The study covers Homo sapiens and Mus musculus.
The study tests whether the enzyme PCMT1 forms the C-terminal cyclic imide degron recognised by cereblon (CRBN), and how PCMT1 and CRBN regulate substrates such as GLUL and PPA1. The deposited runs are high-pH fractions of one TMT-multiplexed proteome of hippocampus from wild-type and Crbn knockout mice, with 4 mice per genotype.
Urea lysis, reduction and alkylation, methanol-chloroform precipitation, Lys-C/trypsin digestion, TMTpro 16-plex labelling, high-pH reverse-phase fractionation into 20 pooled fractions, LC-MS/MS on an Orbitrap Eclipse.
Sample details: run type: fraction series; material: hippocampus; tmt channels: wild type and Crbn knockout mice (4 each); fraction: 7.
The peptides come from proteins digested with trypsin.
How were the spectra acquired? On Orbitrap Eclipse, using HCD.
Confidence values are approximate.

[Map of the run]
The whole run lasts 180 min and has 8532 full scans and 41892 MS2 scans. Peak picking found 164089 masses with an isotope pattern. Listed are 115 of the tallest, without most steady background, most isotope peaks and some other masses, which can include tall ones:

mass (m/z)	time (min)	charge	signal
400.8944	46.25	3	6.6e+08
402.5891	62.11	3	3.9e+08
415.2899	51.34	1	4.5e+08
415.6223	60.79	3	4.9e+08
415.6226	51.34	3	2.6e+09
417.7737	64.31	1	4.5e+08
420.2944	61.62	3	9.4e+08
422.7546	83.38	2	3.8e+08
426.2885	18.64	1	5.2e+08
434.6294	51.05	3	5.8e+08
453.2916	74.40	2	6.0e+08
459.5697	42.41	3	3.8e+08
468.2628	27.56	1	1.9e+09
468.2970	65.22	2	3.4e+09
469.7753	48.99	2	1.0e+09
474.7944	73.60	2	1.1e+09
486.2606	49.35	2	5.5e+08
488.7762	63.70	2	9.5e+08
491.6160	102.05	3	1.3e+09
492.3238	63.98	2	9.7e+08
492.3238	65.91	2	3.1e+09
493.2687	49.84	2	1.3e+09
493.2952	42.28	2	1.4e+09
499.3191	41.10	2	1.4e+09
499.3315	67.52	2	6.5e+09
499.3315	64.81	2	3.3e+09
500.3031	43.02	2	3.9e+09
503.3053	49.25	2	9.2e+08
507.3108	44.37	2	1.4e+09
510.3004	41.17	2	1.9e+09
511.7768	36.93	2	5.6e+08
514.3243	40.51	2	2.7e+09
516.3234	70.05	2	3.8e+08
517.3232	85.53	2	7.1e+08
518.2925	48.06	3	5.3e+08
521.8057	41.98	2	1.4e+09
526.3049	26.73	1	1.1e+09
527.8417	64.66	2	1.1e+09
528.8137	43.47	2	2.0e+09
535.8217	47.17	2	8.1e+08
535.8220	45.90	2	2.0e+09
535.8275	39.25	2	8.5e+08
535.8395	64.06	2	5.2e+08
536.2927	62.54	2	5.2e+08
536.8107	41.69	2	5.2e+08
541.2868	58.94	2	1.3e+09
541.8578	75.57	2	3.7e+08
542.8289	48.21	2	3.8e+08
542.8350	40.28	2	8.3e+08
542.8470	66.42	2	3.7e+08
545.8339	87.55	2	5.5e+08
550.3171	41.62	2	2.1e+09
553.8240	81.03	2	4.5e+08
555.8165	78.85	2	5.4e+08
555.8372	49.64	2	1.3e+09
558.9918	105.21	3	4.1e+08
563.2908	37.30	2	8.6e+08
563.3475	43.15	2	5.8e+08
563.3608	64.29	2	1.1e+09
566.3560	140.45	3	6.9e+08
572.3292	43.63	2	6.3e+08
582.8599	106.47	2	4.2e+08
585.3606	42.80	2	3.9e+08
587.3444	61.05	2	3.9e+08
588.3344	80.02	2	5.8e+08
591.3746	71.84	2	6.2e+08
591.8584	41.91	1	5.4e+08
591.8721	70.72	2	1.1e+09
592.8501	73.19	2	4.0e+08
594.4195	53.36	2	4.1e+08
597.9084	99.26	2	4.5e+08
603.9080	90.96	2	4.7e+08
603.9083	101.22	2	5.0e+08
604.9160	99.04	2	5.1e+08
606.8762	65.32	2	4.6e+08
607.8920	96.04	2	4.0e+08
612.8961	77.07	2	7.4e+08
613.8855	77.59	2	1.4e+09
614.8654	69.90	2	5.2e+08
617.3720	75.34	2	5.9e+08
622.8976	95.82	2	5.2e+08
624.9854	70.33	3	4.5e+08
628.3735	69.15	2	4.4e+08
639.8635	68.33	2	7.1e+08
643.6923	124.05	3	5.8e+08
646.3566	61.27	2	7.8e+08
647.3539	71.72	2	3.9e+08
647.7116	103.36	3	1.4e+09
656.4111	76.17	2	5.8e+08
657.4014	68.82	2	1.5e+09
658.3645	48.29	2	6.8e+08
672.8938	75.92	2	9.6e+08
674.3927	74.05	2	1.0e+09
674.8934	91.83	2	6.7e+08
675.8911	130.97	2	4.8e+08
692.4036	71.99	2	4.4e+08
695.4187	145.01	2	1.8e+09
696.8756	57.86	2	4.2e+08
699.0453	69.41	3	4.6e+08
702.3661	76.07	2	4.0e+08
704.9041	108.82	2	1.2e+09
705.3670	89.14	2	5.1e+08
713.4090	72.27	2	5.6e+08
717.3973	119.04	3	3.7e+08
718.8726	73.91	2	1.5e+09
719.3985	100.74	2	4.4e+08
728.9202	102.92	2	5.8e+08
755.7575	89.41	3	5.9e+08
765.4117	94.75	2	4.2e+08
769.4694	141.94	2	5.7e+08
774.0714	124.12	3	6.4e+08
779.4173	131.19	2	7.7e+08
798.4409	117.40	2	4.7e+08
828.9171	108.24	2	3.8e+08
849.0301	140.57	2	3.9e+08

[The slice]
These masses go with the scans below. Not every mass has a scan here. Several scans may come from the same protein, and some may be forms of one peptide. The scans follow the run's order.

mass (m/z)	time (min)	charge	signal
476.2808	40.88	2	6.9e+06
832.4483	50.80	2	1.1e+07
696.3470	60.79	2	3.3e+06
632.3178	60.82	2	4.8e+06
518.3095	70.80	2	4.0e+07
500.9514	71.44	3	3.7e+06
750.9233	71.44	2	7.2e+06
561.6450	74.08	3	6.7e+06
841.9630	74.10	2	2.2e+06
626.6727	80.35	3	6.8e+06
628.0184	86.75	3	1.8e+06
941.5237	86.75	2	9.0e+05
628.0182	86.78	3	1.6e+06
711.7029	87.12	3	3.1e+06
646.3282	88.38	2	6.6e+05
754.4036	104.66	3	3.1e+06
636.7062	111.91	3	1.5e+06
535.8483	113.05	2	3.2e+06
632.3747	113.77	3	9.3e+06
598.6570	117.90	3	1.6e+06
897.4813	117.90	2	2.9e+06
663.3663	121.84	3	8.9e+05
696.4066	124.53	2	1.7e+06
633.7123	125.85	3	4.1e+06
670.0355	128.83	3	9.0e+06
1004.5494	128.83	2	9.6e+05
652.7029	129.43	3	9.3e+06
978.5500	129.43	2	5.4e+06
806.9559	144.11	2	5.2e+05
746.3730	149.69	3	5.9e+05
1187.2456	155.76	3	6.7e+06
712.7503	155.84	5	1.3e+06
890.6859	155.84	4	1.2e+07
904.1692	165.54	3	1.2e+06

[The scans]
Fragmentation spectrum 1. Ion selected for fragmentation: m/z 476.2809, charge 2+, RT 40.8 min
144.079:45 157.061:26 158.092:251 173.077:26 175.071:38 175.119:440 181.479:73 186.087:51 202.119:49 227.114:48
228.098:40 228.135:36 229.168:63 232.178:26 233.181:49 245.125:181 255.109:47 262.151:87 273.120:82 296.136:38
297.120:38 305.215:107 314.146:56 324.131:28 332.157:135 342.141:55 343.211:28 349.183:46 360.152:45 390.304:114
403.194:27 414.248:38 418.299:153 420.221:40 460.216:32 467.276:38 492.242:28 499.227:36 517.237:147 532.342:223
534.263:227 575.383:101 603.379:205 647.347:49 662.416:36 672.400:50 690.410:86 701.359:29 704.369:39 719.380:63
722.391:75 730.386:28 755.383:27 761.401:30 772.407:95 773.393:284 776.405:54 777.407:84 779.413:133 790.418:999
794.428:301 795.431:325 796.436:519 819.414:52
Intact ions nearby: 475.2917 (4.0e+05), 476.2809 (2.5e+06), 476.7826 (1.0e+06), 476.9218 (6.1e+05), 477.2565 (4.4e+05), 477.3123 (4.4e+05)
Sequences that fit:
1. [TMTpro]-IGGASSR, 0.95
From: Phosphatidylinositol-3,5-bisphosphate 3-phosphatase MTMR2 (Mtmr2, Q9Z2D1)
Marked peaks: y1 = 175.119; y1-NH3 = 158.092; y6 = 534.263; b3 = 532.342; b4 = 603.379; y2-NH3 = 245.125; b1 = 418.299; y6-NH3 = 517.237; y3-NH3 = 332.157; a1 = 390.304; intact tag = 305.215; a4 = 575.383; y2 = 262.151; b5 = 690.410; int(GGAS) = 273.120; int(GGA) = 186.087; b5-H2O = 672.400; y3 = 349.183; y4 = 420.221; precursor-H2O(2+) = 467.276; a5 = 662.416; y5-NH3 = 460.216; y4-NH3 = 403.194

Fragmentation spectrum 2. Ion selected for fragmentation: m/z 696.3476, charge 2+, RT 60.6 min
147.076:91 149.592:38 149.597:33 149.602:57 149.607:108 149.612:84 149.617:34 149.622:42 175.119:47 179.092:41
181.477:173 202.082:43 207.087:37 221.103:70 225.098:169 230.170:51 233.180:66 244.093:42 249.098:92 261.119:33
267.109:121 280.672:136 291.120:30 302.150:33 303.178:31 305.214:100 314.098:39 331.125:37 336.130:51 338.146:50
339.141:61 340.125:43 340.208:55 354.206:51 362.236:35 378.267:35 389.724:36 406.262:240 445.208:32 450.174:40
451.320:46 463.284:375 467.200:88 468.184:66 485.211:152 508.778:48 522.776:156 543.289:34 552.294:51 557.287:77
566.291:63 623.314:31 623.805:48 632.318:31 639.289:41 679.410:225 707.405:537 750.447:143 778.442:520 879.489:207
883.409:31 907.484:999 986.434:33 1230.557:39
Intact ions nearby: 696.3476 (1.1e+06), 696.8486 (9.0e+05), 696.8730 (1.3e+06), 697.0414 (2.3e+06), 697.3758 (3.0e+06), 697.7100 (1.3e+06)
Sequences that fit:
1. [TMTpro]-TGPFAEHSNQ, 0.99
From: Serine/threonine-protein phosphatase 2A activator (Ptpa, P58389)
Marked peaks: b6 = 907.484; b4 = 707.405; b5 = 778.442; b2 = 463.284; b1 = 406.262; a4 = 679.410; a6 = 879.489; int(HS) = 225.098; b7(2+) = 522.776; y4 = 485.211; a5 = 750.447; int(EH) = 267.109; intact tag = 305.214; int(EH-H2O) = 249.098; y1 = 147.076; y4-H2O = 467.200; b8-H2O(2+) = 557.287; y4-NH3 = 468.184; b8(2+) = 566.291; int(HSN) = 339.141; int(AEH) = 338.146; int(SN) = 202.082; y2-NH3 = 244.093; int(HS-H2O) = 207.087; y3-NH3 = 331.125; a1 = 378.267; y9 = 986.434; int(GPF) = 302.150; y2 = 261.119; int(PFAE) = 445.208; b9(2+) = 623.314

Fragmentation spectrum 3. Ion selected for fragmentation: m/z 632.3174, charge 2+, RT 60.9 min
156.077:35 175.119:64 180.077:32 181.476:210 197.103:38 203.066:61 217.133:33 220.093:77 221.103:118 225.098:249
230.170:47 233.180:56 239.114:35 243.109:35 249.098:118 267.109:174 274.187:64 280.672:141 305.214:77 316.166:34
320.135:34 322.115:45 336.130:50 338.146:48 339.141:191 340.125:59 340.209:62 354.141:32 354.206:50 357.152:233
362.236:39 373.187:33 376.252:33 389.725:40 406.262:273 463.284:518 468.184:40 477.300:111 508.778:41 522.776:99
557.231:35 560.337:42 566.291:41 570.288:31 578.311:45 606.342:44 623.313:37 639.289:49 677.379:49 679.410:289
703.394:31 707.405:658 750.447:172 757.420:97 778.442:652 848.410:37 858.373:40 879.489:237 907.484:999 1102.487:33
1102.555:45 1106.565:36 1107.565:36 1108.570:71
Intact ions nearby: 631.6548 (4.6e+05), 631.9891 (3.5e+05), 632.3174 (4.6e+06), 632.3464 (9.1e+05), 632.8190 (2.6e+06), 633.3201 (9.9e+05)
Relative to scan 2, this peptide measures about 128.06 Da lighter. The two peak together, so the shorter may have broken off the longer in the ion source. The peaks in common include that scan's b1, b2, b4, b5, b6, b7(2+) and b8(2+). Moved by the same mass: scan 2's y4 to 357.152 (y3 here), y9 to 858.373 (y8 here).
Sequences that fit:
1. [TMTpro]-TGPFAEHSN, 0.99
From: Serine/threonine-protein phosphatase 2A activator (Ptpa, P58389)
Marked peaks: b6 = 907.484; b4 = 707.405; b5 = 778.442; b2 = 463.284; a4 = 679.410; b1 = 406.262; int(HS) = 225.098; a6 = 879.489; y3 = 357.152; y3-H2O = 339.141; int(EH) = 267.109; a5 = 750.447; int(EH-H2O) = 249.098; b7(2+) = 522.776; y2 = 220.093; intact tag = 305.214; y2-NH3 = 203.066; y3-NH3 = 340.125; int(EHS-H2O) = 336.130; int(AEH) = 338.146; b3 = 560.337; b8(2+) = 566.291; y8 = 858.373; y4-H2O = 468.184; int(HS-CO) = 197.103; precursor-H2O(2+) = 623.313; int(EH-CO) = 239.114; y5 = 557.231; int(AEH-H2O) = 320.135; int(PFA) = 316.166; int(GPFA) = 373.187; int(EHS) = 354.141

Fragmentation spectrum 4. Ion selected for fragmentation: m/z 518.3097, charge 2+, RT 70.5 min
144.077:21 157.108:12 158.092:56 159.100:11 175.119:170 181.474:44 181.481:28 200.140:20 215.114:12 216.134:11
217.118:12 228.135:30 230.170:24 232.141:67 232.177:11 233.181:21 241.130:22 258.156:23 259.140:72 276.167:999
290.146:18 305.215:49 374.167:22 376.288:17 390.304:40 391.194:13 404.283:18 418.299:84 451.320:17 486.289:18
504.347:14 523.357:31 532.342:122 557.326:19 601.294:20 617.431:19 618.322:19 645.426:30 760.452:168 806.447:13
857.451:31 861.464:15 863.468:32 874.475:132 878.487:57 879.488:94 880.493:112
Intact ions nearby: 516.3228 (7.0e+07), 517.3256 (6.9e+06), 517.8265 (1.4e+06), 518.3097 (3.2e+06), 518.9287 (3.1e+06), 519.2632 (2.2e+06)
Sequences that fit:
1. [TMTpro]-LGGLDTR, 0.65
2. other, 0.35
Marked peaks: y2 = 276.167; y1 = 175.119; b5 = 760.452; b3 = 532.342; b1 = 418.299; y2-NH3 = 259.140; y1-NH3 = 158.092; intact tag = 305.215; a1 = 390.304; b4 = 645.426; int(GGL) = 228.135; y2-H2O = 258.156; y3-NH3 = 374.167; y6-NH3 = 601.294; y6 = 618.322; a4 = 617.431; a3 = 504.347; y3 = 391.194; y1-H2O = 157.108

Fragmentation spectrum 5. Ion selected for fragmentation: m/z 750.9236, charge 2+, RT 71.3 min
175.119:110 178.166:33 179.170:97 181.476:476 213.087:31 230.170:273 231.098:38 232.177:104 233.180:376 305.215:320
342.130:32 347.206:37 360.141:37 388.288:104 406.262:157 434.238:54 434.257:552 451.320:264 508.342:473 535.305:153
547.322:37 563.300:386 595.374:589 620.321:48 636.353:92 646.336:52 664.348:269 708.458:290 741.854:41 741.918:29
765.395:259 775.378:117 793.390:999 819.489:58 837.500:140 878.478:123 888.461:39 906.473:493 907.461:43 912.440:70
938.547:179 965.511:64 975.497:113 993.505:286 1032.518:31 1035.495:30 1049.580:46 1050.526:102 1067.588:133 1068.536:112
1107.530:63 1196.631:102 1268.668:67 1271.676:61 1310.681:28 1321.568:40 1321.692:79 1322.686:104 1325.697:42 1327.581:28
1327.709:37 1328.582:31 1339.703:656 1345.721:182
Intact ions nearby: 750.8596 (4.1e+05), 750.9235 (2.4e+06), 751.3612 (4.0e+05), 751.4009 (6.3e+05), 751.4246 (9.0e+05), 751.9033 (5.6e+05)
Sequences that fit:
1. [TMTpro]-EETELSGK[TMTpro], 0.99
From: Spliceosome associated factor 3, U4/U6 recycling protein (Sart3, Q9JLI8)
Marked peaks: b4 = 793.390; y3 = 595.374; b1 = 434.257; b5 = 906.473; y2 = 508.342; b2 = 563.300; intact tag = 305.215; y4 = 708.458; b6 = 993.505; b3 = 664.348; y1 = 451.320; a4 = 765.395; y6 = 938.547; a1 = 406.262; a2 = 535.305; y5 = 837.500; y7 = 1067.588; a5 = 878.478; b4-H2O = 775.378; b6-H2O = 975.497; b7 = 1050.526; a3 = 636.353; a6 = 965.511; y5-H2O = 819.489; b3-H2O = 646.336; y7-H2O = 1049.580; b5-H2O = 888.461; int(ET) = 231.098; int(ETE) = 360.141; int(ETE-H2O) = 342.130; b7-H2O = 1032.518; int(ET-H2O) = 213.087; precursor-H2O(2+) = 741.918

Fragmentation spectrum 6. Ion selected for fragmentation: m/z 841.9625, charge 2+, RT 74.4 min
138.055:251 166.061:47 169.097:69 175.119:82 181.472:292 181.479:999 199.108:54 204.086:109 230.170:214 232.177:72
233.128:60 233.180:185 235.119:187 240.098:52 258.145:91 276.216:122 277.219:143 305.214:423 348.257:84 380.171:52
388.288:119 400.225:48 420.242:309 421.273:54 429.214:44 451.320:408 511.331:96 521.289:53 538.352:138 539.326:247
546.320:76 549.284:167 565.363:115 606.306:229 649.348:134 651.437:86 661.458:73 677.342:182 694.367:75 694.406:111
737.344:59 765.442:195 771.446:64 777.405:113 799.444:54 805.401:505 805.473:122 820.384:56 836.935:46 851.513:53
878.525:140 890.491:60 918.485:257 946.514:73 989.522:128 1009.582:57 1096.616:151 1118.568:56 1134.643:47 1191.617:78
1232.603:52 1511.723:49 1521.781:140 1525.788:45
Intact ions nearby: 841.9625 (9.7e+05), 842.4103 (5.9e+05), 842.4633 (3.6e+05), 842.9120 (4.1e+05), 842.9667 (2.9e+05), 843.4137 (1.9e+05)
Sequences that fit:
1. [TMTpro]-DEGAQLAENK[TMTpro], 0.99
From: Tetratricopeptide repeat protein 33 (Ttc33, Q9D6K7)
Marked peaks: b5 = 805.401; intact tag = 305.214; y1 = 451.320; b1 = 420.242; b6 = 918.485; b3 = 606.306; y4 = 765.442; b4 = 677.342; b2 = 549.284; y5 = 878.525; a4 = 649.348; b7 = 989.522; y2 = 565.363; a5 = 777.405; y3 = 694.406; a6 = 890.491; b8 = 1118.568; a2 = 521.289; b9 = 1232.603; y8 = 1134.643

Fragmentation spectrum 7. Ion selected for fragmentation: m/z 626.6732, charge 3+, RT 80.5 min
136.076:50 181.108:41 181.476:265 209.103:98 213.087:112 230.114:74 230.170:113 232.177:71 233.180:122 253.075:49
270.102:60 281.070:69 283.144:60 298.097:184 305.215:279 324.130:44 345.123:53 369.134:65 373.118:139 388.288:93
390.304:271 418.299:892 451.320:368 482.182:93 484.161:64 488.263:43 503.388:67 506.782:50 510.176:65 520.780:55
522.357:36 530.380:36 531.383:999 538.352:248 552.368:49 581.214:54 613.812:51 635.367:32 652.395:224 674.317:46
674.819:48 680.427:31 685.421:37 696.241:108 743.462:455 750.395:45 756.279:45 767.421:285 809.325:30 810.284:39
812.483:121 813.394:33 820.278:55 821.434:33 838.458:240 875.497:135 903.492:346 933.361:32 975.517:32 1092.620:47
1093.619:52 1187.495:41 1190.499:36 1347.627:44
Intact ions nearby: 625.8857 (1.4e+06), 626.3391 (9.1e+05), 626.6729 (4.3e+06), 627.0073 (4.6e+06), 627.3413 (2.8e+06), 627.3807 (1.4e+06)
Sequences that fit:
1. [TMTpro]-IIPDC[Carbamidomethyl]HADNSK[TMTpro], 0.99
From: Upstream stimulatory factor 2 (Usf2, Q64705)
Marked peaks: b2 = 531.383; b1 = 418.299; b4 = 743.462; y1 = 451.320; b5 = 903.492; y4 = 767.421; intact tag = 305.215; a1 = 390.304; y2 = 538.352; y5 = 838.458; y3 = 652.395; int(C[Carbamidomethyl]H) = 298.097; int(PDC[Carbamidomethyl]) = 373.118; a5 = 875.497; int(PD) = 213.087; int(PDC[Carbamidomethyl]HAD) = 696.241; int(HA) = 209.103; a2 = 503.388; int(C[Carbamidomethyl]HA) = 369.134; int(PDC[Carbamidomethyl]H) = 510.176; int(DC[Carbamidomethyl]HA) = 484.161; int(C[Carbamidomethyl]H-CO) = 270.102; b6(2+) = 520.780; int(PDC[Carbamidomethyl]HA) = 581.214; b8(2+) = 613.812; y9(2+) isotope = 674.819; y9(2+) = 674.317; y4-NH3 = 750.395; y9 = 1347.627; int(HAD) = 324.130; y6(2+) = 488.263; int(HA-CO) = 181.108; y5-NH3 = 821.434; y6 = 975.517; y3-NH3 = 635.367

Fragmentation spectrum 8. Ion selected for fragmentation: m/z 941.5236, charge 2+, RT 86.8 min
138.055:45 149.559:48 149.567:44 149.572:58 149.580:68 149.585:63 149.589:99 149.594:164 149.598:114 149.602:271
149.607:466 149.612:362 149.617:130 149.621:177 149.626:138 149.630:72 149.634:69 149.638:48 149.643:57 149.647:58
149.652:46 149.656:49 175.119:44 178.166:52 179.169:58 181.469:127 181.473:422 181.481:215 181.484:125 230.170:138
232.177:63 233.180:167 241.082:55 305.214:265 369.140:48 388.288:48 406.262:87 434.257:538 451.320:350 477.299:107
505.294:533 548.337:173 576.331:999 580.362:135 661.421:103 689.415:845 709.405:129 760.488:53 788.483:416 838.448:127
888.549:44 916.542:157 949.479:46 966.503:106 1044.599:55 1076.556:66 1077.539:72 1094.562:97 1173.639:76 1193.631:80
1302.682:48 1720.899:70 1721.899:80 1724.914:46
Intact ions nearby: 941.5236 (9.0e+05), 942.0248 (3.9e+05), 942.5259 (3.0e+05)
Sequences that fit:
1. [TMTpro]-EAALVQQEEEK[TMTpro], 0.99
From: Spliceosome associated factor 3, U4/U6 recycling protein (Sart3, Q9JLI8)
Marked peaks: b3 = 576.331; b4 = 689.415; b1 = 434.257; b2 = 505.294; b5 = 788.483; y1 = 451.320; intact tag = 305.214; a3 = 548.337; b6 = 916.542; y2 = 580.362; y3 = 709.405; y4 = 838.448; a2 = 477.299; y5 = 966.503; a4 = 661.421; y6 = 1094.562; a1 = 406.262; y7 = 1193.631; b8 = 1173.639; y6-NH3 = 1077.539; y6-H2O = 1076.556; b7 = 1044.599; a5 = 760.488; b9 = 1302.682; y5-NH3 = 949.479; a6 = 888.549

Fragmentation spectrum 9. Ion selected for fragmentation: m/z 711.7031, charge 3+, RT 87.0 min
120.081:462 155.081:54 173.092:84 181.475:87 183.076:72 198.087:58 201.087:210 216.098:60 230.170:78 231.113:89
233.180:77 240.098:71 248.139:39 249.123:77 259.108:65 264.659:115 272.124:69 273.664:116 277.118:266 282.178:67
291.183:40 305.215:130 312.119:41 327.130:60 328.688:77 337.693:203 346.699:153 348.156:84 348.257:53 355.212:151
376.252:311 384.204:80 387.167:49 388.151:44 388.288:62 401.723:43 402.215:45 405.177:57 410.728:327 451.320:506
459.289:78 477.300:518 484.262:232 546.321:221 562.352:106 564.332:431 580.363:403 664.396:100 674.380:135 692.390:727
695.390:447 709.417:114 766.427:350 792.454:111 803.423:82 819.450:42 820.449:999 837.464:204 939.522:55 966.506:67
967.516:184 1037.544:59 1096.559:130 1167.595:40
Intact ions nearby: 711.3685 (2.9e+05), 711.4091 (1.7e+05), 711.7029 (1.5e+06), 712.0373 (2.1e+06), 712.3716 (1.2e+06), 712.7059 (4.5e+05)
Sequences that fit:
1. [TMTpro]-ATSQQFEAEAADEK[TMTpro], 0.99
From: Tetratricopeptide repeat protein 33 (Ttc33, Q9D6K7)
Marked peaks: b5 = 820.449; b4 = 692.390; b2 = 477.300; y1 = 451.320; Imm-F = 120.081; y3 = 695.390; b3 = 564.332; y2 = 580.363; y4 = 766.427; b1 = 376.252; int(FE) = 277.118; b3-H2O = 546.321; int(EA) = 201.087; y5 = 837.464; b6 = 967.516; b4-H2O = 674.380; intact tag = 305.215; b7 = 1096.559; a5 = 792.454; y2-H2O = 562.352; a4 = 664.396; int(EA-CO) = 173.092; int(FEA) = 348.156; b5-NH3 = 803.423; b2-H2O = 459.289; int(FE-CO) = 249.123; int(EA-H2O) = 183.076; int(AEA) = 272.124; y6 = 966.506; int(FE-H2O) = 259.108; int(SQ) = 216.098; y7 = 1037.544; int(SQ-H2O) = 198.087; int(QFE) = 405.177; a6 = 939.522; a1 = 348.257; int(QFE-H2O) = 387.167; y5-H2O = 819.450; b8 = 1167.595

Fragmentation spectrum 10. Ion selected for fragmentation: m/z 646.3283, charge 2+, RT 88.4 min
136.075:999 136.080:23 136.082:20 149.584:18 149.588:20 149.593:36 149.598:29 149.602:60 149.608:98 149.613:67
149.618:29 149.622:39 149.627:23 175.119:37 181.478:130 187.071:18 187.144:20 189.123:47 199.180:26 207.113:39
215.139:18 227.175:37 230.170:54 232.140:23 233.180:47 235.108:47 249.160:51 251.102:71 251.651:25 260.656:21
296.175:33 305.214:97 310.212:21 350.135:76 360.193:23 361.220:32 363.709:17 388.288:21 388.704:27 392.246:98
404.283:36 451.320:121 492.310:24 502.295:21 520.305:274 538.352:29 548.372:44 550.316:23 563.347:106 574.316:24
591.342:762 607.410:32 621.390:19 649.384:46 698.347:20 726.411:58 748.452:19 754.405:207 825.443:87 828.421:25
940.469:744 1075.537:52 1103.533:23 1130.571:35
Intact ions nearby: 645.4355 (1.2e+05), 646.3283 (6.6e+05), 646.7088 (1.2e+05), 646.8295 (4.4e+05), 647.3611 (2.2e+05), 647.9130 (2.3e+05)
Sequences that fit:
1. [TMTpro]-SQAYADYIG, 0.99
From: Serine/threonine-protein phosphatase 2A activator (Ptpa, P58389)
Marked peaks: Imm-Y = 136.075; b3 = 591.342; b6 = 940.469; b2 = 520.305; b4 = 754.405; a3 = 563.347; b1 = 392.246; intact tag = 305.214; b5 = 825.443; int(YAD) = 350.135; a4 = 726.411; a7 = 1075.537; y2 = 189.123; int(AY) = 235.108; int(AY-CO) = 207.113; b3-NH3 = 574.316; a2 = 492.310; b7 = 1103.533; b2-H2O = 502.295; int(AD) = 187.071

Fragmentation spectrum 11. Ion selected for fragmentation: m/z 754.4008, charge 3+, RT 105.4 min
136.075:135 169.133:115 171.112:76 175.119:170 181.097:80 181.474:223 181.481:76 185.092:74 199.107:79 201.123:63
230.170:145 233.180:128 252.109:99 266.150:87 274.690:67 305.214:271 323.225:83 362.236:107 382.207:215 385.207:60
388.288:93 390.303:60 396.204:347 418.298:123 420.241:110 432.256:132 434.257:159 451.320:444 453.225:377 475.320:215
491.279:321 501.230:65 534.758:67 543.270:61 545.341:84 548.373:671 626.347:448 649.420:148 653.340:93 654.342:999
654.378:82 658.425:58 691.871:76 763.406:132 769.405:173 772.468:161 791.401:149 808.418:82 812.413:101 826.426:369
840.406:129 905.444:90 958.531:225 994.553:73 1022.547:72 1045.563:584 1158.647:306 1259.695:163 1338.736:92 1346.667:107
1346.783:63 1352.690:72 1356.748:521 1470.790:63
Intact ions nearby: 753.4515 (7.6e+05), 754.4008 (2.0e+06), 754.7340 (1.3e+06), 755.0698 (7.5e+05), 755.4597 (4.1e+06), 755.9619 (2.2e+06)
Sequences that fit:
1. [TMTpro]-EGYHNPTISGENLIGLSR, 0.99
From: General transcription factor 3C polypeptide 5 (Gtf3c5, Q8R2T8)
Marked peaks: b3 = 654.342; y10 = 1045.563; y13 = 1356.748; a3 = 626.347; b5(2+) = 453.225; b4(2+) = 396.204; b2 = 491.279; y11 = 1158.647; intact tag = 305.214; y9 = 958.531; y1 = 175.119; y12 = 1259.695; y7 = 772.468; b1 = 434.257; b4 = 791.401; Imm-Y = 136.075; y4 = 432.256; a4 = 763.406; int(HN) = 252.109; y13-H2O = 1338.736; b5 = 905.444; y5 = 545.341; int(PT-H2O) = 181.097; int(PT) = 199.107; int(IG) = 171.112; int(IS) = 201.123; y14 = 1470.790; b7-H2O(2+) = 543.270; y6 = 658.425

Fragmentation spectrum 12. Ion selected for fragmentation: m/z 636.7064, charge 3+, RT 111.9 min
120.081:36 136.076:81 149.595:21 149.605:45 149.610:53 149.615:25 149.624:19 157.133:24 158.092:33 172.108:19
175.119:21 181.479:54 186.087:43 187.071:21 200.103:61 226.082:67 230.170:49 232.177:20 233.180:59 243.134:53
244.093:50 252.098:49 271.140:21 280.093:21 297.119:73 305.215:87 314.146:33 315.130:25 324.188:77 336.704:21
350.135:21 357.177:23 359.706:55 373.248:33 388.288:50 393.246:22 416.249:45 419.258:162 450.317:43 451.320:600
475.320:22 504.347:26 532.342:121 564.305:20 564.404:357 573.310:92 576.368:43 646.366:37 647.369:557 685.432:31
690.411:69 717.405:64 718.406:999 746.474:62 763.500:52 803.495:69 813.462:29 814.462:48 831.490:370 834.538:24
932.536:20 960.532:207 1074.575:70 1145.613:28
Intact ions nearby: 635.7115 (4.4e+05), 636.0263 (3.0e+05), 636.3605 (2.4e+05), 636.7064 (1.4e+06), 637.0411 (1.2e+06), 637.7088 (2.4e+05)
Sequences that fit:
1. [TMTpro]-NLDALENAQAIK[TMTpro], 0.99
From: NLR family member X1 (Nlrx1, Q3TL44)
Marked peaks: b4 = 718.406; y1 = 451.320; b3 = 647.369; b5 = 831.490; y2 = 564.404; b6 = 960.532; b1 = 419.258; b2 = 532.342; intact tag = 305.215; int(ENA-H2O) = 297.119; b7 = 1074.575; a5 = 803.495; a4 = 690.411; int(EN-H2O) = 226.082; y4-NH3 = 746.474; int(AQ) = 200.103; int(LE) = 243.134; y4 = 763.500; int(EN) = 244.093; b5-NH3 = 814.462; int(NA) = 186.087; int(NA-CO) = 158.092; int(NAQ) = 314.146; b8 = 1145.613; a2 = 504.347; int(ENA) = 315.130; y5 = 834.538; int(LEN) = 357.177; int(AQA) = 271.140; int(DA) = 187.071; a6 = 932.536; int(AQ-CO) = 172.108

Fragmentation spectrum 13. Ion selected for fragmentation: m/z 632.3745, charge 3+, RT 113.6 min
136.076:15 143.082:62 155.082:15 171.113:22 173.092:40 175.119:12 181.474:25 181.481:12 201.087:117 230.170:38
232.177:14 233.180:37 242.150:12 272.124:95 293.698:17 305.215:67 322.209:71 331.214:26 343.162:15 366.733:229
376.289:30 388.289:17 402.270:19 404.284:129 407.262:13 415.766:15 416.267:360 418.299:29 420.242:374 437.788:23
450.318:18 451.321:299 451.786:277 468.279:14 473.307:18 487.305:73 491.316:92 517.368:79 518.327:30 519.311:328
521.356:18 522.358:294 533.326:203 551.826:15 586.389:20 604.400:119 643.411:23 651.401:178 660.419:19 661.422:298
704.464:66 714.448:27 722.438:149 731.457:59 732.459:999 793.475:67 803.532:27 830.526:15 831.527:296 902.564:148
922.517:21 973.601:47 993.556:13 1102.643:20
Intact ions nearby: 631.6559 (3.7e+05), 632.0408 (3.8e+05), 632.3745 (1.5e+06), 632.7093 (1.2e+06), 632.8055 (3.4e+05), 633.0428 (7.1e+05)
Sequences that fit:
1. [TMTpro]-VLSGAVAAEAAEAK[TMTpro], 0.99
From: Spliceosome associated factor 3, U4/U6 recycling protein (Sart3, Q9JLI8)
Marked peaks: b5 = 732.459; y1 = 451.321; b4 = 661.422; b6 = 831.527; y2 = 522.358; y3 = 651.401; y4 = 722.438; b7 = 902.564; b1 = 404.284; b3 = 604.400; int(AE) = 201.087; int(AAE) = 272.124; b2 = 517.368; intact tag = 305.215; y5 = 793.475; a5 = 704.464; int(AA) = 143.082; b8 = 973.601; int(AE-CO) = 173.092; a1 = 376.289; a6 = 803.532; b5-H2O = 714.448; b4-H2O = 643.411; int(AV) = 171.113; y6 = 922.517; b3-H2O = 586.389; b9 = 1102.643; int(AAEA) = 343.162; y7 = 993.556; int(AVA) = 242.150

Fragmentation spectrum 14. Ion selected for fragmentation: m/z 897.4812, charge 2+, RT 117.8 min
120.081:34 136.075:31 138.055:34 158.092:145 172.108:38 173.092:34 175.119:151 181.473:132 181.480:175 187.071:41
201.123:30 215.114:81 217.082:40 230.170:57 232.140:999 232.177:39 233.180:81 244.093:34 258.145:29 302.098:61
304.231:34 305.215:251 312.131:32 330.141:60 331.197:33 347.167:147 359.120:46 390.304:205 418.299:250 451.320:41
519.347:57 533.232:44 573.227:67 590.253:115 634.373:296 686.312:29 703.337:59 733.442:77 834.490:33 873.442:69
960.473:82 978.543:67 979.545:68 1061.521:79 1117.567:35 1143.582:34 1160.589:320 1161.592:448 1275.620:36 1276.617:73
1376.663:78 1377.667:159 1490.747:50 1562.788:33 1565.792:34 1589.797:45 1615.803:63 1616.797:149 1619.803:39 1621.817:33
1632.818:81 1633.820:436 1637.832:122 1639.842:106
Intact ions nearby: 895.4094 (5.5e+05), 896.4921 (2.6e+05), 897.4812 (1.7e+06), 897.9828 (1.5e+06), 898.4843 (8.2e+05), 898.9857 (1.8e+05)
Sequences that fit:
1. [TMTpro]-ITDVTSGLLGGEDGR, 0.99
From: Phosphatidylinositol-glycan-specific phospholipase D (Gpld1, O70362)
Marked peaks: y2 = 232.140; y12 isotope = 1161.592; y12 = 1160.589; b3 = 634.373; intact tag = 305.215; b1 = 418.299; a1 = 390.304; y1 = 175.119; y3 = 347.167; y1-NH3 = 158.092; y6 = 590.253; y10 = 960.473; y2-NH3 = 215.114; y11 = 1061.521; y14 = 1376.663; b4 = 733.442; y9 = 873.442; b7 isotope = 979.545; y6-NH3 = 573.227; b7 = 978.543; int(GED) = 302.098; y3-NH3 = 330.141; y7 = 703.337; b2 = 519.347; int(GGED) = 359.120; y5 = 533.232; int(GE) = 187.071; int(TD) = 217.082; y13 = 1275.620; int(GGE) = 244.093; b5 = 834.490; int(VT) = 201.123; int(SGL) = 258.145; y7-NH3 = 686.312

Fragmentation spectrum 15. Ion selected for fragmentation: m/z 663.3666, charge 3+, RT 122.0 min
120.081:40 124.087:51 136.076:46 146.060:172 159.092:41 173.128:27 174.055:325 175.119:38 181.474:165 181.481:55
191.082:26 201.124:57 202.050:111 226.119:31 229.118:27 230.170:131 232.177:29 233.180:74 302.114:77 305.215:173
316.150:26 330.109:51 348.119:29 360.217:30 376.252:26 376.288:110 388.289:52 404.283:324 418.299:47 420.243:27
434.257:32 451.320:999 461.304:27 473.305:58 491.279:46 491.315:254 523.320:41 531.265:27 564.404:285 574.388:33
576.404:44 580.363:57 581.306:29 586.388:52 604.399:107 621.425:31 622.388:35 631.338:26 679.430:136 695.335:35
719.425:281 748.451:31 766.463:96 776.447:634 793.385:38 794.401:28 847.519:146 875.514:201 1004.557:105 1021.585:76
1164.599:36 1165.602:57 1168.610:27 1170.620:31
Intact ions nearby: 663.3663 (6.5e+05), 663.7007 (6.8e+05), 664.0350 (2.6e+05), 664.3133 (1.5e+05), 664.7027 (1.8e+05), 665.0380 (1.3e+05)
Sequences that fit:
1. [TMTpro]-VSIDGVEW[Dioxidation]SDIK[TMTpro], 0.90
From: Phosphofurin acidic cluster sorting protein 1 (Pacs1, Q8K212)
Marked peaks: y1 = 451.320; b5 = 776.447; b1 = 404.283; y2 = 564.404; b4 = 719.425; b2 = 491.315; b6 = 875.514; intact tag = 305.215; a6 = 847.519; y3 = 679.430; a1 = 376.288; b3 = 604.399; b7 = 1004.557; y4 = 766.463; b2-H2O = 473.305; int(SI) = 201.124; b3-H2O = 586.388; int(EW[Dioxidation]-H2O) = 330.109; a3 = 576.404; Imm-W = 159.092; y4-H2O = 748.451; int(EW[Dioxidation]) = 348.119; int(SI-CO) = 173.128; int(ID) = 229.118; int(SID) = 316.150

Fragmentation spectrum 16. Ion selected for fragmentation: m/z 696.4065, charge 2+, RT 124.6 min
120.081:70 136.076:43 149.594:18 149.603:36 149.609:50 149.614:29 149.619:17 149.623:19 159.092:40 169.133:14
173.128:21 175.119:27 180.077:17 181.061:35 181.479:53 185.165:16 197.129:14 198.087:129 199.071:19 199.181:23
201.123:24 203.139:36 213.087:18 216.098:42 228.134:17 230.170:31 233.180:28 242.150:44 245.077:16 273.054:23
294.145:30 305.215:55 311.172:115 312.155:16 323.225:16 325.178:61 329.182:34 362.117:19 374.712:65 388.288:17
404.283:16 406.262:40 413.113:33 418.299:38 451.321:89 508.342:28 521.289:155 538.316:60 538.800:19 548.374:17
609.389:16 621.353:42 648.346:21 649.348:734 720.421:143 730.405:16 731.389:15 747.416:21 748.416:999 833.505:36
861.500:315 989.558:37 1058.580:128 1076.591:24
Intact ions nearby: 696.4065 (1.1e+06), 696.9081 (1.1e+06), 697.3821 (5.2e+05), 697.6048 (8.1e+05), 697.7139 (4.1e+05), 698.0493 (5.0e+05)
Sequences that fit:
1. [TMTpro]-TDQVIQSLIA, 0.99
From: Ubiquitin-conjugating enzyme E2 L3 (Ube2l3, P68037) (or a close relative)
Marked peaks: b4 = 748.416; b3 = 649.348; b5 = 861.500; b2 = 521.289; a4 = 720.421; int(QS-H2O) = 198.087; b7-H2O = 1058.580; int(IQS-H2O) = 311.172; intact tag = 305.215; int(IQ) = 242.150; a3 = 621.353; int(QS) = 216.098; b1 = 406.262; b6 = 989.558; a5 = 833.505; y2 = 203.139; int(IQS) = 329.182; b7 = 1076.591; int(SL) = 201.123; int(SL-CO) = 173.128; int(QV) = 228.134; b4-H2O = 730.405; b4-NH3 = 731.389

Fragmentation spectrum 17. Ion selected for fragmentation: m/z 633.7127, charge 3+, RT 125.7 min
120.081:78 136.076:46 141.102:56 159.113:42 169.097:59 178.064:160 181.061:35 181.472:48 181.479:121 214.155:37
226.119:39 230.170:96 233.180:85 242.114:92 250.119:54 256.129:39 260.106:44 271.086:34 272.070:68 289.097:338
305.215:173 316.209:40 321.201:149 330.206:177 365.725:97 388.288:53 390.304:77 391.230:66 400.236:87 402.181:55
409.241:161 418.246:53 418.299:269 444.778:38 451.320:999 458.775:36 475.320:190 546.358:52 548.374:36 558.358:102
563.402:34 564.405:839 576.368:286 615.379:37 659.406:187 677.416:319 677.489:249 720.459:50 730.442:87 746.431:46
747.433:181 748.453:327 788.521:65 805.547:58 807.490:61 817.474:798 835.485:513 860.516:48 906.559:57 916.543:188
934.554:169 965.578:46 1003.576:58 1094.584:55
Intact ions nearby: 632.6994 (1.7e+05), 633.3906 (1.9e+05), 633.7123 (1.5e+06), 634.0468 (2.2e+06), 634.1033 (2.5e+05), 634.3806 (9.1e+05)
Sequences that fit:
1. [TMTpro]-LGTTASVC[Carbamidomethyl]QLLK[TMTpro], 0.99
From: Isoform 3 of Echinoderm microtubule-associated protein-like 2 (Eml2, Q7TNG5-3) (or a close relative)
Marked peaks: y1 = 451.320; y2 = 564.405; b6-H2O = 817.474; b6 = 835.485; int(C[Carbamidomethyl]Q) = 289.097; b5 = 748.453; b4 = 677.416; b3 = 576.368; b1 = 418.299; y3 = 677.489; b2 = 475.320; b7-H2O = 916.543; b4-H2O = 659.406; intact tag = 305.215; b7 = 934.554; b3-H2O = 558.358; b5-H2O = 730.442; a1 = 390.304; y4-NH3 = 788.521; a6 = 807.490; y4 = 805.547; a7 = 906.559; b8 = 1094.584; int(C[Carbamidomethyl]QL) = 402.181; a5 = 720.459; y5 = 965.578; int(VC[Carbamidomethyl]) = 260.106; a3 = 548.374

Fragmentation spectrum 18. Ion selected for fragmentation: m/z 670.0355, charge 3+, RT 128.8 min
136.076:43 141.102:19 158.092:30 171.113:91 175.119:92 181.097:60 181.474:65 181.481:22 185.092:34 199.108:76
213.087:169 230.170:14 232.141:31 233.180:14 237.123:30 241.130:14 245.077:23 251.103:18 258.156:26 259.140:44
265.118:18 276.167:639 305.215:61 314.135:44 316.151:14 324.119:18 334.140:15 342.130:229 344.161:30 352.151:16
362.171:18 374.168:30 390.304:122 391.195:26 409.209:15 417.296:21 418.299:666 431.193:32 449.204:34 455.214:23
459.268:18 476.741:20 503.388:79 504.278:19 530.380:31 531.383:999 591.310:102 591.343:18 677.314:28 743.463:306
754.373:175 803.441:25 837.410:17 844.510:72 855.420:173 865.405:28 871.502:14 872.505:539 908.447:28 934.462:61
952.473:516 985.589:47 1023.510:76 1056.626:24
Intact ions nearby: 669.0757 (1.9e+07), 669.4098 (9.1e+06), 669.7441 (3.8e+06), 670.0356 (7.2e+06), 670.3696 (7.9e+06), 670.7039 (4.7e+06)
Sequences that fit:
1. [TMTpro]-LIPDELAPTYSLDTR, 0.99
From: Isoform 3 of Echinoderm microtubule-associated protein-like 2 (Eml2, Q7TNG5-3) (or a close relative)
Marked peaks: b2 = 531.383; b1 = 418.299; y2 = 276.167; b5 = 872.505; y8 = 952.473; b4 = 743.463; int(PDE) = 342.130; y6 = 754.373; y7 = 855.420; int(PD) = 213.087; a1 = 390.304; y5 = 591.310; y1 = 175.119; int(PT-CO) = 171.113; a2 = 503.388; y9 = 1023.510; int(PT) = 199.108; a5 = 844.510; intact tag = 305.215; y8-H2O = 934.462; int(PT-H2O) = 181.097; b6 = 985.589; y2-NH3 = 259.140; Imm-Y = 136.076; int(PD-CO) = 185.092; int(PTYS) = 449.204; y1-NH3 = 158.092; int(PTY-H2O) = 344.161; y3-NH3 = 374.168; int(TY-CO) = 237.123; int(PTYSLD) = 677.314; y3 = 391.195; y2-H2O = 258.156; b7 = 1056.626; int(DE) = 245.077; int(IPDE) = 455.214; y8(2+) = 476.741; y4 = 504.278; int(YS) = 251.103; int(TY) = 265.118; int(PDE-H2O) = 324.119; int(PTY) = 362.171; y7-H2O = 837.410; int(TYS) = 352.151; int(TYS-H2O) = 334.140; int(SLD) = 316.151

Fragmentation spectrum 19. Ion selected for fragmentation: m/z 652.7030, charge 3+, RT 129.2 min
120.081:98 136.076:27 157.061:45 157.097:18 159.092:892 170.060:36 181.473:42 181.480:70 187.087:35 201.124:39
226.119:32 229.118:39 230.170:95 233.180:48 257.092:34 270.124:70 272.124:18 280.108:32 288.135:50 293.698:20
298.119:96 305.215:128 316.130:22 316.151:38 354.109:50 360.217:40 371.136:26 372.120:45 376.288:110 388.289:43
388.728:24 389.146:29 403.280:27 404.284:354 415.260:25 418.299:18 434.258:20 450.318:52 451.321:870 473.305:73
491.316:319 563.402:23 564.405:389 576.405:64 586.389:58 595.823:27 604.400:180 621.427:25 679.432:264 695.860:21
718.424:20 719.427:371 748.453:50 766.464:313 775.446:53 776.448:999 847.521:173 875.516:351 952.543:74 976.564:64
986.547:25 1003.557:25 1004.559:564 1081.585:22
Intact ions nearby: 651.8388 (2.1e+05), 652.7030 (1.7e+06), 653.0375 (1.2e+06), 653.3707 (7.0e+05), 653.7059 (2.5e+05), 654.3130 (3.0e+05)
Relative to scan 15, this peptide measures about 31.99 Da lighter. Recurring here: that scan's b4, b5, b6, b7, y1, y2, y3 and y4.
Sequences that fit:
1. [TMTpro]-VSIDGVEWSDIK[TMTpro], 0.99
From: Phosphofurin acidic cluster sorting protein 1 (Pacs1, Q8K212)
Marked peaks: b5 = 776.448; Imm-W = 159.092; y1 = 451.321; b7 = 1004.559; y2 = 564.405; b4 = 719.427; b1 = 404.284; b6 = 875.516; b2 = 491.316; y4 = 766.464; y3 = 679.432; b3 = 604.400; a6 = 847.521; intact tag = 305.215; a1 = 376.288; int(EW-H2O) = 298.119; y5 = 952.543; b2-H2O = 473.305; a7 = 976.564; a3 = 576.405; b3-H2O = 586.389; y4-H2O = 748.453; int(EW-CO) = 288.135; int(ID) = 229.118; int(SI) = 201.124; int(SID) = 316.151; int(WSD) = 389.146; int(WSD-H2O) = 371.136; b7-H2O = 986.547; int(EW) = 316.130; y6 = 1081.585; int(DGV) = 272.124; int(GV) = 157.097

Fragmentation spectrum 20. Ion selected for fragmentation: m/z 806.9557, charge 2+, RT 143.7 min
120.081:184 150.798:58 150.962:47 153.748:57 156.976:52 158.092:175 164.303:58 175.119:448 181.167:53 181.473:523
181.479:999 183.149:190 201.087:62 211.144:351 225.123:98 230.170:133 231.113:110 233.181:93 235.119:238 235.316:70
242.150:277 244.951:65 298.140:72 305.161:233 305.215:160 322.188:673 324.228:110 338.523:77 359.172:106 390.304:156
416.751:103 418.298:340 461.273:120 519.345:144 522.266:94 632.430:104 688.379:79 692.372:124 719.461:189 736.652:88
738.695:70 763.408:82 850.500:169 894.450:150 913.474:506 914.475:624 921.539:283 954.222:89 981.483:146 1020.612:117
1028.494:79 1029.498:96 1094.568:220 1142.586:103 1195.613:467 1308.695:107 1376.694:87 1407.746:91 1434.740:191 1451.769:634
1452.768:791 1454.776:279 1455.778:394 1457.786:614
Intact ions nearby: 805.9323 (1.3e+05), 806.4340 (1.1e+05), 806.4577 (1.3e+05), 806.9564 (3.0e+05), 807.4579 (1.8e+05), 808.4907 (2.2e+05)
Sequences that fit:
1. [TMTpro]-LTLSMAVAAEFR, 0.99
From: Transcriptional regulator protein Pur-beta (Purb, O35295)
Marked peaks: y2 = 322.188; y11 = 1195.613; y1 = 175.119; b1 = 418.298; b6 = 921.539; int(AVA) = 242.150; y2-NH3 = 305.161; y10 = 1094.568; b4 = 719.461; Imm-F = 120.081; y1-NH3 = 158.092; b5 = 850.500; intact tag = 305.215; a1 = 390.304; y8 = 894.450; y9 = 981.483; b2 = 519.345; y6 = 692.372; b7 = 1020.612; b3 = 632.430; y4 = 522.266; y7 = 763.408

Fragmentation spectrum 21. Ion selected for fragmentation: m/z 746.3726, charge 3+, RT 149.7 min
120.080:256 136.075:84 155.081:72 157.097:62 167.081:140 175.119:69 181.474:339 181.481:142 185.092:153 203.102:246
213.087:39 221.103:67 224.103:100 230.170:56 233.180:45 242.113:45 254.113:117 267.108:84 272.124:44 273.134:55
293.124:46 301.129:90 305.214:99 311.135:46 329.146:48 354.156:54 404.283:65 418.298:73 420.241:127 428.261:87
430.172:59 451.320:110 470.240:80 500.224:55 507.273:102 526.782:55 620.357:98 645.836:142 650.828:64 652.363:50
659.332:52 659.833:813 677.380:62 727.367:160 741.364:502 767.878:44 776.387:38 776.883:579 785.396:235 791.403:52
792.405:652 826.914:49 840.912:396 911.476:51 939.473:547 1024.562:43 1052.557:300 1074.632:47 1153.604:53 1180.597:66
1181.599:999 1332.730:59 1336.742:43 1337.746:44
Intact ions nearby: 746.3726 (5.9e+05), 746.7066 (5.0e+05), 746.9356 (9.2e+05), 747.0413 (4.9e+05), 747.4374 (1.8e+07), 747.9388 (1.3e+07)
Sequences that fit:
1. [TMTpro]-DSLGDFIEHYAQLGPSSP, 0.99
From: Transcriptional regulator protein Pur-beta (Purb, O35295)
Marked peaks: b8 = 1181.599; b9(2+) = 659.833; b5 = 792.405; b11(2+) = 776.883; b6 = 939.473; b10(2+) = 741.364; b12(2+) = 840.912; b7 = 1052.557; Imm-F = 120.080; y2 = 203.102; y2-H2O = 185.092; b1 = 420.241; b2 = 507.273; int(GPS-H2O) = 224.103; intact tag = 305.214; b3 = 620.357; int(HY) = 301.129; Imm-Y = 136.075; int(EH) = 267.108; int(GP) = 155.081; b9-H2O(2+) = 650.828; b4 = 677.380; int(EHY) = 430.172; int(HYAQ) = 500.224; int(HY-CO) = 273.134; a8 = 1153.604; a6 = 911.476; int(GPSS) = 329.146; int(GPS) = 242.113; b11-H2O(2+) = 767.878; y3-H2O = 272.124; a7 = 1024.562

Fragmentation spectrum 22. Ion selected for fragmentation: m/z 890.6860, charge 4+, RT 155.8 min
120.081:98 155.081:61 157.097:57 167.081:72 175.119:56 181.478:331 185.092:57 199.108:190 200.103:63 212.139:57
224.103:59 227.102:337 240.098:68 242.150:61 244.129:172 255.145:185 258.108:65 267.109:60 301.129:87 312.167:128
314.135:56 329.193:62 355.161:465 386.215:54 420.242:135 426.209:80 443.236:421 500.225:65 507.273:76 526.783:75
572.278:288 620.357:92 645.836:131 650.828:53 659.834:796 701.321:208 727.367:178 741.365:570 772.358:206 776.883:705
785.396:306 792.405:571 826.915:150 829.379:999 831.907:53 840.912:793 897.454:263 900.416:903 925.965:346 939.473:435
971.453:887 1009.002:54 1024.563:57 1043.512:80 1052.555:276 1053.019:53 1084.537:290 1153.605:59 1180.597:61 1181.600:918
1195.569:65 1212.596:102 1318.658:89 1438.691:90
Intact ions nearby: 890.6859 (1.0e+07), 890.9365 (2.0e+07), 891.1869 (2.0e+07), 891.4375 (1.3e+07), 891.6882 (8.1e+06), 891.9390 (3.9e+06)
Compared with scan 21, the neutral mass is about 1322.62 Da heavier. Shared peaks include that scan's b5, b6, b7, b8, b9(2+), b10(2+), b11(2+) and b12(2+).
Sequences that fit:
1. [TMTpro]-DSLGDFIEHYAQLGPSSPEQLAAGAEEGGGPR, 0.99
From: Transcriptional regulator protein Pur-beta (Purb, O35295)
Marked peaks: y9 = 829.379; b8 = 1181.600; y10 = 900.416; y11 = 971.453; b9(2+) = 659.834; b12(2+) = 840.912; b11(2+) = 776.883; b5 = 792.405; b10(2+) = 741.365; int(PEQ) = 355.161; b6 = 939.473; y5 = 443.236; b14(2+) = 925.965; int(PE) = 227.102; y12 = 1084.537; y6 = 572.278; b7 = 1052.555; b13(2+) = 897.454; y7 = 701.321; y8 = 772.358; int(PE-CO) = 199.108; y2-NH3 = 255.145; b1 = 420.242; y3-NH3 = 312.167; y13 = 1212.596; Imm-F = 120.081; b3 = 620.357; y15 = 1438.691; b9 = 1318.658; int(HY) = 301.129; y5-NH3 = 426.209; b2 = 507.273; int(PS-H2O) = 167.081; int(EQ-H2O) = 240.098; int(HYAQ) = 500.225; int(EQ) = 258.108; y13-NH3 = 1195.569; int(AQ) = 200.103; y3 = 329.193; int(GP) = 155.081; int(QL) = 242.150; int(EH) = 267.109; a8 = 1153.605; a7 = 1024.563; int(PS) = 185.092; int(PS-CO) = 157.097; y1 = 175.119; int(SPE) = 314.135; y4 = 386.215; b16-H2O(2+) = 1009.002; b17-NH3(2+) = 1053.019; b9-H2O(2+) = 650.828; b12-H2O(2+) = 831.907

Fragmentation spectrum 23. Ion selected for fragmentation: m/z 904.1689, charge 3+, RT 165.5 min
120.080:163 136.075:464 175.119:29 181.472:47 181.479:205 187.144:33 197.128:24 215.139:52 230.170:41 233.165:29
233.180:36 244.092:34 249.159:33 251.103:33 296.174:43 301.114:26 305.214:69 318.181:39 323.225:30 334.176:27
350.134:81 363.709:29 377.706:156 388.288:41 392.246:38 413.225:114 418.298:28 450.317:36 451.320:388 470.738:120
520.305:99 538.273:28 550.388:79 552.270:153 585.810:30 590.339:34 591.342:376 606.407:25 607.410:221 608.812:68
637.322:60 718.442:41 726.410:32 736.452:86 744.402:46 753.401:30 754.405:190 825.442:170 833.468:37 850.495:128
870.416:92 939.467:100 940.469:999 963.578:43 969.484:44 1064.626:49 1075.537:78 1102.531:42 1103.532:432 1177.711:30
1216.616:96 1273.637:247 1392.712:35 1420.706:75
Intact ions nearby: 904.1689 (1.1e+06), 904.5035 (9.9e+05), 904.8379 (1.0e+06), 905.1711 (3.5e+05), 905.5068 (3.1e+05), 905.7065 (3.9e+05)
Relative to scan 10, the neutral mass is about 1418.84 Da heavier. Recurring here: that scan's b1, b2, b3, b4, b5, b6 and b7.
Sequences that fit:
1. [TMTpro]-SQAYADYIGFILTLNEGVK[TMTpro], 0.99
From: Serine/threonine-protein phosphatase 2A activator (Ptpa, P58389)
Marked peaks: b6 = 940.469; Imm-Y = 136.075; b7 = 1103.532; y1 = 451.320; b3 = 591.342; b9 = 1273.637; y3 = 607.410; b4 = 754.405; b5 = 825.442; Imm-F = 120.080; y5 = 850.495; b2 = 520.305; b8 = 1216.616; y4 = 736.452; int(YAD) = 350.134; y2 = 550.388; a7 = 1075.537; b10 = 1420.706; intact tag = 305.214; int(LT) = 215.139; y7 = 1064.626; y6 = 963.578; y4-H2O = 718.442; int(IGF) = 318.181; b1 = 392.246; y5-NH3 = 833.468; a10 = 1392.712; int(NE) = 244.092; int(LT-CO) = 187.144; a4 = 726.410; y8 = 1177.711; int(YIG) = 334.176; int(NEG) = 301.114; int(LT-H2O) = 197.128

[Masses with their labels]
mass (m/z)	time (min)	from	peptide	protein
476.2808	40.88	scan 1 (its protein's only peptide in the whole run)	[TMTpro]-IGGASSR	Mtmr2 (rests on one peptide)
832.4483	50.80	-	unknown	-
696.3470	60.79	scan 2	[TMTpro]-TGPFAEHSNQ	Ptpa
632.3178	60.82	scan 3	[TMTpro]-TGPFAEHSN	Ptpa
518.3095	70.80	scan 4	[TMTpro]-LGGLDTR (uncertain)	-
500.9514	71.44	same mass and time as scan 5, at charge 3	[TMTpro]-EETELSGK[TMTpro]	Sart3
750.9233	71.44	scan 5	[TMTpro]-EETELSGK[TMTpro]	Sart3
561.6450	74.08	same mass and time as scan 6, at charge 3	[TMTpro]-DEGAQLAENK[TMTpro]	Ttc33
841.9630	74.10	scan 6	[TMTpro]-DEGAQLAENK[TMTpro]	Ttc33
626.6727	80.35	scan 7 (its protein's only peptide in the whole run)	[TMTpro]-IIPDC[Carbamidomethyl]HADNSK[TMTpro]	Usf2 (rests on one peptide)
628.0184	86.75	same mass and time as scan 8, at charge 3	[TMTpro]-EAALVQQEEEK[TMTpro]	Sart3
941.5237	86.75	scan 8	[TMTpro]-EAALVQQEEEK[TMTpro]	Sart3
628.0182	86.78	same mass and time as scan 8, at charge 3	[TMTpro]-EAALVQQEEEK[TMTpro]	Sart3
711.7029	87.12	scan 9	[TMTpro]-ATSQQFEAEAADEK[TMTpro]	Ttc33
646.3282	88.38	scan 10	[TMTpro]-SQAYADYIG	Ptpa
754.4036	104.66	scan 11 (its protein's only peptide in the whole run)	[TMTpro]-EGYHNPTISGENLIGLSR	Gtf3c5 (rests on one peptide)
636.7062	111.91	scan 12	[TMTpro]-NLDALENAQAIK[TMTpro]	Nlrx1
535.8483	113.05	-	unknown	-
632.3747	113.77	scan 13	[TMTpro]-VLSGAVAAEAAEAK[TMTpro]	Sart3
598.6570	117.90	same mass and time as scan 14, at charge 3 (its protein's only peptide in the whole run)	[TMTpro]-ITDVTSGLLGGEDGR	Gpld1 (rests on one peptide)
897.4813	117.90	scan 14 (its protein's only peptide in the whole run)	[TMTpro]-ITDVTSGLLGGEDGR	Gpld1 (rests on one peptide)
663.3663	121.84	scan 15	[TMTpro]-VSIDGVEW[Dioxidation]SDIK[TMTpro]	Pacs1
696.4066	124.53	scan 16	[TMTpro]-TDQVIQSLIA	Ube2l3 (or a close relative)
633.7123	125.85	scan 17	[TMTpro]-LGTTASVC[Carbamidomethyl]QLLK[TMTpro]	Eml2 (or a close relative)
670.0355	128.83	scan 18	[TMTpro]-LIPDELAPTYSLDTR	Eml2 (or a close relative)
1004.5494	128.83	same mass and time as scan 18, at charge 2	[TMTpro]-LIPDELAPTYSLDTR	Eml2 (or a close relative)
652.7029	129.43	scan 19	[TMTpro]-VSIDGVEWSDIK[TMTpro]	Pacs1
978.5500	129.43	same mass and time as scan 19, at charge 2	[TMTpro]-VSIDGVEWSDIK[TMTpro]	Pacs1
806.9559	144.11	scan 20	[TMTpro]-LTLSMAVAAEFR	Purb
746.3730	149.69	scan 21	[TMTpro]-DSLGDFIEHYAQLGPSSP	Purb
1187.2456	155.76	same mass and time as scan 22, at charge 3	[TMTpro]-DSLGDFIEHYAQLGPSSPEQLAAGAEEGGGPR	Purb
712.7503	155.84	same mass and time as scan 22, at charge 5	[TMTpro]-DSLGDFIEHYAQLGPSSPEQLAAGAEEGGGPR	Purb
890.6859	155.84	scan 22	[TMTpro]-DSLGDFIEHYAQLGPSSPEQLAAGAEEGGGPR	Purb
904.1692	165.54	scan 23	[TMTpro]-SQAYADYIGFILTLNEGVK[TMTpro]	Ptpa

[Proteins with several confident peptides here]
- Scans 2, 3, 10 and 23: 4 peptides of Serine/threonine-protein phosphatase 2A activator (Ptpa, P58389). These scans cover residues 42-60 and 265-274 of its 323 residues.
- Scans 5, 8 and 13: 3 peptides of Spliceosome associated factor 3, U4/U6 recycling protein (Sart3, Q9JLI8). These scans cover residues 38-51, 588-598 and 662-669 of its 962 residues.
- Scans 6 and 9: 2 peptides of Tetratricopeptide repeat protein 33 (Ttc33, Q9D6K7). These scans cover residues 17-30 and 64-73 of its 262 residues.
- Scans 17 and 18: 2 peptides of Isoform 3 of Echinoderm microtubule-associated protein-like 2 (Eml2, Q7TNG5-3). These scans cover residues 117-128 and 225-239 of its 841 residues. Each could also come from a close relative.
- Scans 20, 21 and 22: 3 peptides of Transcriptional regulator protein Pur-beta (Purb, O35295). These scans cover residues 85-128 of its 324 residues.